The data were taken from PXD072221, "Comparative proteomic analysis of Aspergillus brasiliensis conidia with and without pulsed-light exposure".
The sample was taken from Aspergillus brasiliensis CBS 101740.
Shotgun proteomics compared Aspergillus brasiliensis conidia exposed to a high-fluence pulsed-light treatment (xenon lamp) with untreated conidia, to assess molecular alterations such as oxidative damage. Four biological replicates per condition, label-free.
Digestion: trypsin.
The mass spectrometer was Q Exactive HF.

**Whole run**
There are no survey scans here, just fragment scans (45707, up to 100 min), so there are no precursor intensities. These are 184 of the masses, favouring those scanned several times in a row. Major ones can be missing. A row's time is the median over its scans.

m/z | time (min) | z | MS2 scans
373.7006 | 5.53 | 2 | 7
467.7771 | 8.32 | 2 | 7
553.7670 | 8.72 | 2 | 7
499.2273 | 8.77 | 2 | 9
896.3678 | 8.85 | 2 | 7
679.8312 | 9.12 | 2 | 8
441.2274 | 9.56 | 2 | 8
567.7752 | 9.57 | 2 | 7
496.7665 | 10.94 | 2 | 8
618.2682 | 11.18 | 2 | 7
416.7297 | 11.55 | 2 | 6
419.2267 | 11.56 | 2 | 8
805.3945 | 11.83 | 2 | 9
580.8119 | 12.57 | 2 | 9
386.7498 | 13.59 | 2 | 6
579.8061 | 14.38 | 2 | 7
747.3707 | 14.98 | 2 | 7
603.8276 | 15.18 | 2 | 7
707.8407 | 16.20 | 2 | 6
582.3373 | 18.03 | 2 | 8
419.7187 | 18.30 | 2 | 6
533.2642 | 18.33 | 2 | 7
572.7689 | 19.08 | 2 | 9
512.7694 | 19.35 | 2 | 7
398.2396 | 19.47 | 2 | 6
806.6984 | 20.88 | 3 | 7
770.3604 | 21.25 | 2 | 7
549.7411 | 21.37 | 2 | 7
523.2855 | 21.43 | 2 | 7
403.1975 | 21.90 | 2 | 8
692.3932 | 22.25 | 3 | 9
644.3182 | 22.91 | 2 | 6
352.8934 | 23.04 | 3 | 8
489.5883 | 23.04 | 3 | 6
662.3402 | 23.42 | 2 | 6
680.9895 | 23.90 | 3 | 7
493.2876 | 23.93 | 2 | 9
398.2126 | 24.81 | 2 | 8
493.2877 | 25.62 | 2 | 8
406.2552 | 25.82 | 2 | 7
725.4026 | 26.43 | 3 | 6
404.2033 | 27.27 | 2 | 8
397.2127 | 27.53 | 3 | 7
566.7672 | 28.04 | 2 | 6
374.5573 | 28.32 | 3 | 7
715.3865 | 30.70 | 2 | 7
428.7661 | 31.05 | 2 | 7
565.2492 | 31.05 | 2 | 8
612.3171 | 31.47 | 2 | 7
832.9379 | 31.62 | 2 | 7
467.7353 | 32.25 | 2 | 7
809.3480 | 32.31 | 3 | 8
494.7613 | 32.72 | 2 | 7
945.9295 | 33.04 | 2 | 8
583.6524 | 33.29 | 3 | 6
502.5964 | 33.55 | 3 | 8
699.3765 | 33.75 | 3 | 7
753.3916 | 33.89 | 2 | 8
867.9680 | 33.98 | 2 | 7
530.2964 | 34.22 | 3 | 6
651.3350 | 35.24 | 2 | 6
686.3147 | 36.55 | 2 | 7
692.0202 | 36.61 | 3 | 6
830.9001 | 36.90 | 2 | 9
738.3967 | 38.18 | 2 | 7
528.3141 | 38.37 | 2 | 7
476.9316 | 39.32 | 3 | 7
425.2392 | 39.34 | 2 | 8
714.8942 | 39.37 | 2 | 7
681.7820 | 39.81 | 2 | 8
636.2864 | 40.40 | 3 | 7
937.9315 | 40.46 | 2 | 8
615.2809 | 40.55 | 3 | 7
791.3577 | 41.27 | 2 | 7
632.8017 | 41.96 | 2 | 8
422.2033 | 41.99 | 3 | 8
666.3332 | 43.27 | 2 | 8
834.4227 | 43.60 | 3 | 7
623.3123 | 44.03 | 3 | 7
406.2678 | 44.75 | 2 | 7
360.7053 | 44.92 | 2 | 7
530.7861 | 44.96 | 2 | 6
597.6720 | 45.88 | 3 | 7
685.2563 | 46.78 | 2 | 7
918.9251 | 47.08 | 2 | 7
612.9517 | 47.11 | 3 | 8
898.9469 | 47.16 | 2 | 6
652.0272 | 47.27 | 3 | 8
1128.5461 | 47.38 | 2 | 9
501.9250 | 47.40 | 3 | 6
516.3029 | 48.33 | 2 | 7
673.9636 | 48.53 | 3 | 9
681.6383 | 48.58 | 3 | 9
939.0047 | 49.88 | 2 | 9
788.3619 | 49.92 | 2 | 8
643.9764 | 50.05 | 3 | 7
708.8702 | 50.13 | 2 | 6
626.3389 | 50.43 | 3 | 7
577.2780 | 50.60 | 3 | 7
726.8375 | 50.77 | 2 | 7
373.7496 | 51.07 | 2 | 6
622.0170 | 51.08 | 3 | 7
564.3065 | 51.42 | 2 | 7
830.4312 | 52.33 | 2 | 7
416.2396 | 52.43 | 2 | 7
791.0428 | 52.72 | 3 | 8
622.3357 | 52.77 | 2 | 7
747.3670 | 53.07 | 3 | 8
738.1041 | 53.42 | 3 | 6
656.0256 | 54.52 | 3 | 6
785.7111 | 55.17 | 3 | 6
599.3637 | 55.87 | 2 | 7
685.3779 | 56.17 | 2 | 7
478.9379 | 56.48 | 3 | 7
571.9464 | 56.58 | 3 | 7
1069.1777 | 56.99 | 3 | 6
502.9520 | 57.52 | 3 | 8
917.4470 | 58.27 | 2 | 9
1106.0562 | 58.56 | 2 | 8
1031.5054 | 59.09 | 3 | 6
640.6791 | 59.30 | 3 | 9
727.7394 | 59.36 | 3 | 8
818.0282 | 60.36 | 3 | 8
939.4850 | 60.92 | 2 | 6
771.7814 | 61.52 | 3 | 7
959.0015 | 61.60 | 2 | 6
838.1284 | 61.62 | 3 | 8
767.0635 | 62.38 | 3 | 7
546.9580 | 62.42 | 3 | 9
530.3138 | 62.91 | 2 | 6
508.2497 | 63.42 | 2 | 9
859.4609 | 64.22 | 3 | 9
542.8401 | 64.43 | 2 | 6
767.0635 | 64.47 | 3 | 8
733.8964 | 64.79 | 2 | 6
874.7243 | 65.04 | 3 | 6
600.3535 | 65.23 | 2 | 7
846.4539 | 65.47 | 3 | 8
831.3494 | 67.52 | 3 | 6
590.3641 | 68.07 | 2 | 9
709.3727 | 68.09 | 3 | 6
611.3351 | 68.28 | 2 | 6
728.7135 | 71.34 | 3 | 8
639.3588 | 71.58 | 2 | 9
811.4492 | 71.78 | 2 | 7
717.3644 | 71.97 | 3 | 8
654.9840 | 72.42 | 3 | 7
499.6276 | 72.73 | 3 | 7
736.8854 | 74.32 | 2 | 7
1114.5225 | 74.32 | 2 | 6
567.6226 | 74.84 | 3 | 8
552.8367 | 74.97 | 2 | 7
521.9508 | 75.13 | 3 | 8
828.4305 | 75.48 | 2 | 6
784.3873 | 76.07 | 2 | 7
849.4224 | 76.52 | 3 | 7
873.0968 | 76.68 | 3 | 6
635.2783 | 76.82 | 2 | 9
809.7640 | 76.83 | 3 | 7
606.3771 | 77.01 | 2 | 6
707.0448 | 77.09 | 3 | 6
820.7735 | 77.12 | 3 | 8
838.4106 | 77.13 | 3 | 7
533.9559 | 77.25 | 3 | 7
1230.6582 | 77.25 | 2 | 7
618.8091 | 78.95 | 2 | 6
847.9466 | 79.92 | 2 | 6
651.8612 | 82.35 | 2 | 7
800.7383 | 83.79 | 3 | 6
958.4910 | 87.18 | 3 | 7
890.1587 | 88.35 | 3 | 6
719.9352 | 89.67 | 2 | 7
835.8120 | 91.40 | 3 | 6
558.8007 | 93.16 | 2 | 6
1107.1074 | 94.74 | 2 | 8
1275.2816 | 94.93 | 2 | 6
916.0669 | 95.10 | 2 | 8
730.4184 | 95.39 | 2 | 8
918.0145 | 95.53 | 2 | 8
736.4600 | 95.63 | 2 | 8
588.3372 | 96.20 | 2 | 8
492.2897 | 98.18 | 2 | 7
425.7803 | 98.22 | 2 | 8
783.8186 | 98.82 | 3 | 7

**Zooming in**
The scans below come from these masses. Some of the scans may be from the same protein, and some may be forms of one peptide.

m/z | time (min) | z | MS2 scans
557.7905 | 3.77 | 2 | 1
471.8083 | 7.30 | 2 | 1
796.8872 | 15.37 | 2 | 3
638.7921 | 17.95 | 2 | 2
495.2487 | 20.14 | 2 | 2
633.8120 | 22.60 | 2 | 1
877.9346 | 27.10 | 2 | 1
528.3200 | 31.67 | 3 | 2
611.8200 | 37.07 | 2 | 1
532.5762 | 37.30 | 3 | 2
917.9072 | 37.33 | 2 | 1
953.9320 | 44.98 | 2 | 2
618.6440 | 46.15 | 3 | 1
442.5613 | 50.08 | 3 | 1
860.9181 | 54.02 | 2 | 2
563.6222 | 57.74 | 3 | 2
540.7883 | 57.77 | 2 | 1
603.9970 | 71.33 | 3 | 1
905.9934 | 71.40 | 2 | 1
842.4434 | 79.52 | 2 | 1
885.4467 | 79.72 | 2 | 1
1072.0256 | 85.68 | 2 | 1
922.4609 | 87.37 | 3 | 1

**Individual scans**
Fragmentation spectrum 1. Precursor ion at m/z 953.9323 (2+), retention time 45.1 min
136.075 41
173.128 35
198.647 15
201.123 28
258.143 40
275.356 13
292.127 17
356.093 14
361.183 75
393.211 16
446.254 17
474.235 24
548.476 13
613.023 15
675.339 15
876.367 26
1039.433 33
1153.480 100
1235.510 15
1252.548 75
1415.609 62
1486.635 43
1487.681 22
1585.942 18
Peak identities: imm. Y at 136.075, a2 at 173.128, b2 at 201.123, b3 at 258.143, GYA internal at 292.127, y3 at 361.183, b5-H2O at 474.235, y8 at 876.367, y9 at 1039.433, y10 at 1153.480, y11-NH3 at 1235.510, y11 at 1252.548, y12 at 1415.609, y13 at 1486.635
Possible peptides:
- SLGYAYVNYNNTADGER [99%]

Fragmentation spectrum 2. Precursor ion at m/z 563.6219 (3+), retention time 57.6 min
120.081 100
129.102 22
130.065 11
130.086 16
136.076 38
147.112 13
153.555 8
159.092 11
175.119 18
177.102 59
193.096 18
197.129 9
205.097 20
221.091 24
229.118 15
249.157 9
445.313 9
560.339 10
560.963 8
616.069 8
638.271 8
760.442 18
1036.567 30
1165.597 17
Peak identities: imm. F at 120.081, y1-H2O at 129.102, y1-NH3 at 130.086, imm. Y at 136.076, y1 at 147.112, a2 at 177.102, GY-CO internal at 193.096, b2 at 205.097, GY internal at 221.091, VE internal at 229.118, y4 at 445.313, y5 at 560.339, y9 at 1036.567, y10 at 1165.597
Possible peptides:
- GFGYVEFETVDGLKK [99%]

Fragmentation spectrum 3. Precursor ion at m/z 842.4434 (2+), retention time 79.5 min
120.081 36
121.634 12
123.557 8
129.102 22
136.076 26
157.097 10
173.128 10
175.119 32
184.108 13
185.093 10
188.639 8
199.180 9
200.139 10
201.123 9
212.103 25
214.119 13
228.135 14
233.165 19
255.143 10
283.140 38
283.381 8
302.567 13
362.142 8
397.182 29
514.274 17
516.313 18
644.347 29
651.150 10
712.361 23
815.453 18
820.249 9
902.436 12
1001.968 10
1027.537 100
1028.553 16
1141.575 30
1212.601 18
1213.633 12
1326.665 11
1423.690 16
Peak identities: imm. F at 120.081, y1 at 175.119, PN-CO internal at 184.108, PN internal at 212.103, a2 at 233.165, PNA internal at 283.140, PNAN internal at 397.182, y9++ at 514.274, y4 at 516.313, y13++ at 712.361, y7 at 815.453, y9 at 1027.537, y10 at 1141.575, y11 at 1212.601, y12 at 1326.665, y13 at 1423.690
Possible peptides:
- LFPNANPDALDLLDR [90%]

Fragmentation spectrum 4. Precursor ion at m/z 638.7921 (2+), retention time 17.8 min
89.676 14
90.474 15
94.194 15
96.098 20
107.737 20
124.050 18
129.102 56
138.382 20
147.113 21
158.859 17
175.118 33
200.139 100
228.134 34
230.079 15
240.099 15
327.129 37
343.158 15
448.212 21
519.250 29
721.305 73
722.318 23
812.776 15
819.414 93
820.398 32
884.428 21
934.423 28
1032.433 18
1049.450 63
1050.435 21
Peak identities: y1 at 175.118, a2 at 200.139, b2 at 228.134, b3 at 343.158, y4 at 448.212, y5 at 519.250, y7 at 721.305, y9 at 934.423, y10-NH3 at 1032.433, y10 at 1049.450
Possible peptides:
- NLDNVSDAGSER [99%]

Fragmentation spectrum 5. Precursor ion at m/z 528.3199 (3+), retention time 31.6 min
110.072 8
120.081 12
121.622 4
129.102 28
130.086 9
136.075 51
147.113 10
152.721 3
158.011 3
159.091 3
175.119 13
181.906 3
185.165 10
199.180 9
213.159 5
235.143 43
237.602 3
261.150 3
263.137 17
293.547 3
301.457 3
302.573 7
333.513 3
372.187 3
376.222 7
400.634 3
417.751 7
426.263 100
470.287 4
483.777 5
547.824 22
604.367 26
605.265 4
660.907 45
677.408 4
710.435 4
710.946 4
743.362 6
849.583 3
Peak identities: imm. Y at 136.075, y1 at 175.119, VL-CO internal at 185.165, VL internal at 213.159, a2 at 235.143, b2 at 263.137, b3 at 376.222, y7-NH3++ at 417.751, y7++ at 426.263, y8++ at 483.777, y9++ at 547.824, y10++ at 604.367, y11++ at 660.907, PNRPVL internal at 677.408, y12++ at 710.435
Possible peptides:
- YVLIKDPNRPVLR [99%]

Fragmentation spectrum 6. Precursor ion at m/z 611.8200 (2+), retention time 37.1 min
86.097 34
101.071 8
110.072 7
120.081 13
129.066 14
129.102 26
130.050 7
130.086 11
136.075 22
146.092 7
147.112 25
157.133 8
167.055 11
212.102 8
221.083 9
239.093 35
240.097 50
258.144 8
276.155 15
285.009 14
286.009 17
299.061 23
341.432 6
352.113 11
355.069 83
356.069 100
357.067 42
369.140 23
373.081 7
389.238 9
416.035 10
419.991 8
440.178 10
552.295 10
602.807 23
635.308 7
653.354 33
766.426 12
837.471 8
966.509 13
Peak identities: imm. L/I at 86.097, a1 at 101.071, y1-H2O at 129.102, y1-NH3 at 130.086, imm. Y at 136.075, y1 at 147.112, b2-NH3 at 240.097, y2-H2O at 258.144, y2 at 276.155, b3-NH3 at 369.140, y3 at 389.238, b4-NH3 at 440.178, y4 at 552.295, parent-H2O++ at 602.807, y5 at 653.354, y6 at 766.426, y7 at 837.471, y8 at 966.509
Possible peptides:
- QQEAITYLEK [99%]

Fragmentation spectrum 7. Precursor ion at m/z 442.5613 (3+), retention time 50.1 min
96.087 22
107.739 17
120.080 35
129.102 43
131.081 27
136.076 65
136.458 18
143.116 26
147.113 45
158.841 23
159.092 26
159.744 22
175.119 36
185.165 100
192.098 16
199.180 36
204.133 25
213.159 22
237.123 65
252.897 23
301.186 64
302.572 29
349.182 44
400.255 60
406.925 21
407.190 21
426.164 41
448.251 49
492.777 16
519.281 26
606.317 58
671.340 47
Peak identities: imm. Y at 136.076, y1 at 175.119, a2 at 237.123, y3 at 349.182, b4 at 407.190, y4 at 448.251, y5 at 519.281, y6 at 606.317
Possible peptides:
- TYAAEIASAVSSR [99%]

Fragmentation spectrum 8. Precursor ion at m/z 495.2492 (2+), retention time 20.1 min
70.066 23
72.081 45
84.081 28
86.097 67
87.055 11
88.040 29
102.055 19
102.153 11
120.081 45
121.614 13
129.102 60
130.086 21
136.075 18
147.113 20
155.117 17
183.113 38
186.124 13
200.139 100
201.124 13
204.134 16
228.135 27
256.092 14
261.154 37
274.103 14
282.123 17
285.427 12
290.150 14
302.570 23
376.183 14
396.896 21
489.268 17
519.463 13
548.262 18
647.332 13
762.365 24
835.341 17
Peak identities: imm. K-NH3 at 84.081, imm. L/I at 86.097, a1 at 87.055, imm. D at 88.040, y1-H2O at 129.102, y1-NH3 at 130.086, y1 at 147.113, a2 at 200.139, b2 at 228.135, DSA-H2O internal at 256.092, y2 at 261.154, DSA internal at 274.103, y3 at 376.183, y4 at 489.268, y6 at 647.332, y7 at 762.365
Possible peptides:
- NLDSAIDNK [99%]

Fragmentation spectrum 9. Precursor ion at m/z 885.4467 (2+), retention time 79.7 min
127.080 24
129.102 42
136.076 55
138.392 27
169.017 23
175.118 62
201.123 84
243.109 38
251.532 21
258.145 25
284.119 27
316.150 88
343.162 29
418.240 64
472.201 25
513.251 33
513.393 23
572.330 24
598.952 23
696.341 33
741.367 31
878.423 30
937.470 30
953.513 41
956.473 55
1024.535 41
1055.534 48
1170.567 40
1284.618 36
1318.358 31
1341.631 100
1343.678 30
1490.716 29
Peak identities: imm. Y at 136.076, y1 at 175.118, b3 at 316.150, y4 at 418.240, y6 at 696.341, y8 at 956.473, y9 at 1055.534, y10 at 1170.567, y11 at 1284.618, y12 at 1341.631, b14-H2O at 1490.716
Possible peptides:
- SDLIGNDVFLYDVGSR [90%]

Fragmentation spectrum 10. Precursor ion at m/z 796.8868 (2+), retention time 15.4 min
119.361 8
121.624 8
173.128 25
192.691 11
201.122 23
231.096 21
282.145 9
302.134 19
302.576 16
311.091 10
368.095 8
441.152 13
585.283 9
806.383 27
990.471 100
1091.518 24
Peak identities: a2 at 173.128, b2 at 201.122, TE internal at 231.096, PSP internal at 282.145, TEA internal at 302.134, b6-H2O at 585.283, y8 at 806.383, y10 at 990.471, y11 at 1091.518
Possible peptides:
- TVTEATPSPSASTESK [90%]

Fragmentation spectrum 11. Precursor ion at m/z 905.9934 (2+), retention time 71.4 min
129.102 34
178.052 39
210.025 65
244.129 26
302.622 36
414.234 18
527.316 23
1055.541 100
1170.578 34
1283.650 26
Peak identities: DK internal at 244.129, b4 at 414.234, b5 at 527.316, y9 at 1055.541, y10 at 1170.578, y11 at 1283.650
Possible peptides:
- VADKLIDPSSVSYIFR isolated at M+1 [90%]

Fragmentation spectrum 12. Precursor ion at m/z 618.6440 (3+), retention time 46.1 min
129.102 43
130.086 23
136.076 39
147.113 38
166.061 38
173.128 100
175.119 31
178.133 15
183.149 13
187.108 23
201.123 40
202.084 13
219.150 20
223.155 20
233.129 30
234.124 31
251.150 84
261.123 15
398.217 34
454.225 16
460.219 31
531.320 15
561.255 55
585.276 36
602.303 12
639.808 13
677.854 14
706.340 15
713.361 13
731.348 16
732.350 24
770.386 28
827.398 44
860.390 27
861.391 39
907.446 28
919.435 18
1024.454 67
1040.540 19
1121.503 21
Peak identities: a2 at 173.128, y1 at 175.119, b2 at 201.123, FLH internal at 398.217, y8++ at 454.225, y12++ at 706.340, y6 at 713.361, y7 at 770.386, y14++ at 827.398, y8 at 907.446
Possible peptides:
- TVELDEFLHGTATQHR [90%]

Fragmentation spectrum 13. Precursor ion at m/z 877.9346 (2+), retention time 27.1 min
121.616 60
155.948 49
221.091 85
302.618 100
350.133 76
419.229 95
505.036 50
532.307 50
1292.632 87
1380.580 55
Peak identities: b2 at 221.091, b3 at 350.133, y12 at 1292.632
Possible peptides:
- YGEITSATLSRDQEGK [60%]

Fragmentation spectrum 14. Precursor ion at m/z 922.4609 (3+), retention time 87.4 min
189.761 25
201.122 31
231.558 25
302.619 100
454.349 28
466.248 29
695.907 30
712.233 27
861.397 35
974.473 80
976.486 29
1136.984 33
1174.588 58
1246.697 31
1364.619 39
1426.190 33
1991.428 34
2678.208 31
Peak identities: y7 at 861.397, y8 at 974.473, y10 at 1174.588, b12 at 1364.619
Possible peptides:
- ITGM[Oxidation]LLEMDNTELLSLLEDEEALR isolated at M+1 [30%]
- ITGMLLEM[Oxidation]DNTELLSLLEDEEALR isolated at M+1 [25%]
The fragments leave the site open.

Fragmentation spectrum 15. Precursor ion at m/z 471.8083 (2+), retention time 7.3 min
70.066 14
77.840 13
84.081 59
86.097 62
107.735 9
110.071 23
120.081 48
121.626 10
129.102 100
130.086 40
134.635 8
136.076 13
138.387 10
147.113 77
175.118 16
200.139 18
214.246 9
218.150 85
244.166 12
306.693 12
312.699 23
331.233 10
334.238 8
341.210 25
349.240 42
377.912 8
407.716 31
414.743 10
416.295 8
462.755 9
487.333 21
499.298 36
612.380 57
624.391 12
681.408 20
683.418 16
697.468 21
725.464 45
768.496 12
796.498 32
Peak identities: imm. K-NH3 at 84.081, imm. L/I at 86.097, y1-H2O at 129.102, y1-NH3 at 130.086, y1 at 147.113, y2-H2O at 200.139, y2 at 218.150, b5++ at 306.693, y3 at 331.233, b4 at 499.298, b5 at 612.380, a6 at 697.468, b6 at 725.464, b7 at 796.498
Possible peptides:
- KRVDIIAK [65%]
Looks chimeric with: GGFGHALRK [z=2] - y3 at 416.295, y4 at 487.333, y5 at 624.391, y6 at 681.408

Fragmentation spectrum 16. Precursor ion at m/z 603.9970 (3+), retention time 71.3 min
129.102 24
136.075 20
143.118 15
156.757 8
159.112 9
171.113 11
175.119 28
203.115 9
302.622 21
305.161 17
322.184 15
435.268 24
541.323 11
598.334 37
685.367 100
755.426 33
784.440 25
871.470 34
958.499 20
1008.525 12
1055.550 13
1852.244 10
Peak identities: imm. Y at 136.075, a2 at 143.118, b2 at 171.113, y1 at 175.119, y2-NH3 at 305.161, y2 at 322.184, y3 at 435.268, y4 at 598.334, y5 at 685.367, b7 at 755.426, y6 at 784.440, y7 at 871.470, y8 at 958.499, y9 at 1055.550
Possible peptides:
- VADKLIDPSSVSYIFR [99%]

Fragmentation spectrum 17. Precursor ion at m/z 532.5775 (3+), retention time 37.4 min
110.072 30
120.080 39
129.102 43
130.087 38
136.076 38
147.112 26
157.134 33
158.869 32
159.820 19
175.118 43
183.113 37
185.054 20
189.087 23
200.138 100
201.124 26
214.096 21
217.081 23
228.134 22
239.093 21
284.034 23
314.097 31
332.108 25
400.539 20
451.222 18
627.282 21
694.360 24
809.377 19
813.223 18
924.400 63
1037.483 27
Peak identities: imm. F at 120.080, y1-H2O at 129.102, y1-NH3 at 130.087, y1 at 147.112, SE-CO internal at 189.087, a2 at 200.138, SE internal at 217.081, b2 at 228.134, DSE-H2O internal at 314.097, DSE internal at 332.108, y10++ at 627.282, y5 at 694.360, y6 at 809.377, y7 at 924.400, y8 at 1037.483
Possible peptides:
- NLDSEIDDDEFRK [99%]

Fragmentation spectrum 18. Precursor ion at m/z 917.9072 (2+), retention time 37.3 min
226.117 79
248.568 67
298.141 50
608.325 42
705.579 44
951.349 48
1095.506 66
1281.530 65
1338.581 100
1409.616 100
Peak identities: b3 at 226.117, PAE internal at 298.141, y6 at 608.325, y10 at 1095.506, y13 at 1338.581, y14 at 1409.616
Possible peptides:
- AGPAEAGADDEGWSTVSSK [90%]

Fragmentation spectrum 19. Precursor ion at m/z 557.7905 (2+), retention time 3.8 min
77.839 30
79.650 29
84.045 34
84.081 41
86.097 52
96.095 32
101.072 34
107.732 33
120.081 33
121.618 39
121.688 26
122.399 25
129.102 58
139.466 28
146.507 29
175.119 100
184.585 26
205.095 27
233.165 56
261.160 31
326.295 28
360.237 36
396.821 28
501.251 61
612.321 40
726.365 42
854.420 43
Peak identities: imm. Q-NH3 at 84.045, imm. K-NH3 at 84.081, imm. L/I at 86.097, imm. Q at 101.072, imm. F at 120.081, y1 at 175.119, a2 at 233.165, b2 at 261.160, y3 at 360.237, y8++ at 501.251, y5 at 612.321, y6 at 726.365, y7 at 854.420
Possible peptides:
- LFQNHDGKR [99%]

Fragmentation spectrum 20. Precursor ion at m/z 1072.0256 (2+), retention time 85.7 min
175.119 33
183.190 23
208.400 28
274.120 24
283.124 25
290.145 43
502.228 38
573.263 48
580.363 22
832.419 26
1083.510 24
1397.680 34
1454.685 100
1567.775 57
Peak identities: y1 at 175.119, b3-H2O at 274.120, y2 at 290.145, y4 at 502.228, y5 at 573.263, y9 at 1083.510, y12 at 1397.680, y13 at 1454.685, y14 at 1567.775
Possible peptides:
- GSFANVIGSINSYLFAPDDR [90%]

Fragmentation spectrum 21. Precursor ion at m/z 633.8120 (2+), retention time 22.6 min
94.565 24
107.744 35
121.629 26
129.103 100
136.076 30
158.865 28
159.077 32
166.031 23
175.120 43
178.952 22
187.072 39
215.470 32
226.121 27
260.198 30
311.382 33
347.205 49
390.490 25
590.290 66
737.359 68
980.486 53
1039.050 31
Peak identities: a2 at 159.077, y1 at 175.120, b2 at 187.072, y3 at 347.205, y6 at 590.290, y7 at 737.359, y9 at 980.486
Possible peptides:
- DAVDKFGADATR isolated at M+1 [99%]

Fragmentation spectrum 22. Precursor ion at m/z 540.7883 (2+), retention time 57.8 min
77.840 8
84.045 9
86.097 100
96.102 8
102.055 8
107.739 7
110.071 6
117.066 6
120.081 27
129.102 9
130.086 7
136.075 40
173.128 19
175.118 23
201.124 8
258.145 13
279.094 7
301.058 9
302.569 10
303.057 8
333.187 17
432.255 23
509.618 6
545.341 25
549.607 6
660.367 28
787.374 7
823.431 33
Peak identities: imm. L/I at 86.097, a2 at 117.066, imm. Y at 136.075, y1 at 175.118, b3 at 258.145, y3 at 333.187, y4 at 432.255, y5 at 545.341, y6 at 660.367, y7 at 823.431
Possible peptides:
- SGLYDLVSAR [99%]

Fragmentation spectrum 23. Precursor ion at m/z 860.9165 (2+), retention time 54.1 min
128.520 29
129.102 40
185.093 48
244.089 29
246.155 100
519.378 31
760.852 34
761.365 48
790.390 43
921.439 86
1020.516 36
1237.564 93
Peak identities: SP internal at 185.093, y2 at 246.155, y15++ at 760.852, y8 at 790.390, y9 at 921.439, y10 at 1020.516, y12 at 1237.564
Possible peptides:
- ISPSVGC[Carbamidomethyl]VMTGSIADAR [90%]

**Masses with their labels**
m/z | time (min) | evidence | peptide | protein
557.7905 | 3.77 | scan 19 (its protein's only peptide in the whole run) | LFQNHDGKR | Uncharacterized protein (A0A1L9UGP6) (rests on one peptide)
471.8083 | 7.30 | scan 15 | KRVDIIAK (uncertain) | Ribosomal protein L32e (A0A1L9U5G0), if the peptide is right
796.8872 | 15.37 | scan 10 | TVTEATPSPSASTESK | RRM domain-containing protein (A0A1L9U5H6)
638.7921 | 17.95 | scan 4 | NLDNVSDAGSER | RRM domain-containing protein (A0A1L9U5H6)
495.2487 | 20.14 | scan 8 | NLDSAIDNK | Polyadenylate-binding protein (A0A1L9UU64)
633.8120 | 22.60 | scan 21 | DAVDKFGADATR isolated at M+1 | leucine--tRNA ligase (A0A1L9UNT7)
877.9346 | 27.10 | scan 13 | YGEITSATLSRDQEGK (uncertain) | Polyadenylate-binding protein (A0A1L9UU64), if the peptide is right
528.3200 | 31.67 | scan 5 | YVLIKDPNRPVLR | Eukaryotic translation initiation factor 3 subunit D (A0A1L9UB42)
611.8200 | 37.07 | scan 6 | QQEAITYLEK | Proteasome subunit alpha type (A0A1L9UWU6)
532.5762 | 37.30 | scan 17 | NLDSEIDDDEFRK | Polyadenylate-binding protein (A0A1L9UU64)
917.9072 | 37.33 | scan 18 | AGPAEAGADDEGWSTVSSK | RRM domain-containing protein (A0A1L9U5H6)
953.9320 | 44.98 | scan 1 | SLGYAYVNYNNTADGER | Polyadenylate-binding protein (A0A1L9UU64)
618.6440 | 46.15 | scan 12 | TVELDEFLHGTATQHR | Gelsolin-like domain-containing protein (A0A1L9UKH8)
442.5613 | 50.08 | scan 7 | TYAAEIASAVSSR | Ribosomal protein L32e (A0A1L9U5G0)
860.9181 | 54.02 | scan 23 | ISPSVGC[Carbamidomethyl]VMTGSIADAR | Proteasome subunit alpha type (A0A1L9UWU6)
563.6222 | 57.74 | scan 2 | GFGYVEFETVDGLKK | RRM domain-containing protein (A0A1L9U5H6)
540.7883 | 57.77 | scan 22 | SGLYDLVSAR | leucine--tRNA ligase (A0A1L9UNT7)
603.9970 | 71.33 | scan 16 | VADKLIDPSSVSYIFR | Proteasome subunit alpha type (A0A1L9UWU6)
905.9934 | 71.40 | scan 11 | VADKLIDPSSVSYIFR isolated at M+1 | Proteasome subunit alpha type (A0A1L9UWU6)
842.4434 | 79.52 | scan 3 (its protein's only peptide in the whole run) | LFPNANPDALDLLDR | Mitogen-activated protein kinase (A0A1L9US84) (rests on one peptide)
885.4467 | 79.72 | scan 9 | SDLIGNDVFLYDVGSR | Gelsolin-like domain-containing protein (A0A1L9UKH8)
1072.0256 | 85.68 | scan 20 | GSFANVIGSINSYLFAPDDR | Mannitol 2-dehydrogenase (A0A1L9UFL0)
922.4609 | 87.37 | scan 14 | ITGM[Oxidation]LLEMDNTELLSLLEDEEALR isolated at M+1 (only a guess) | Polyadenylate-binding protein (A0A1L9UU64), if the peptide is right

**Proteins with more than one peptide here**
- Scans 1, 8 and 17: 3 peptides of Polyadenylate-binding protein (ASPBRDRAFT_119992, A0A1L9UU64). These scans cover residues 92-108, 146-154 and 239-251 of its 761 residues. Scans 13 and 14 may belong here too.
- Scans 2, 4, 10 and 18: 4 peptides of RRM domain-containing protein (ASPBRDRAFT_59357, A0A1L9U5H6). These scans cover residues 121-135, 190-201, 323-338 and 466-484 of its 496 residues.
- Scans 6, 11, 16 and 23: 3 peptides of Proteasome subunit alpha type (ASPBRDRAFT_51778, A0A1L9UWU6). These scans cover residues 53-85 and 169-178 of its 253 residues.
- Scans 9 and 12: 2 peptides of Gelsolin-like domain-containing protein (ASPBRDRAFT_124819, A0A1L9UKH8). These scans cover residues 116-131 and 315-330 of its 388 residues.
- Scans 21 and 22: 2 peptides of leucine--tRNA ligase (ASPBRDRAFT_120956, A0A1L9UNT7). These scans cover residues 776-787 and 869-878 of its 1126 residues.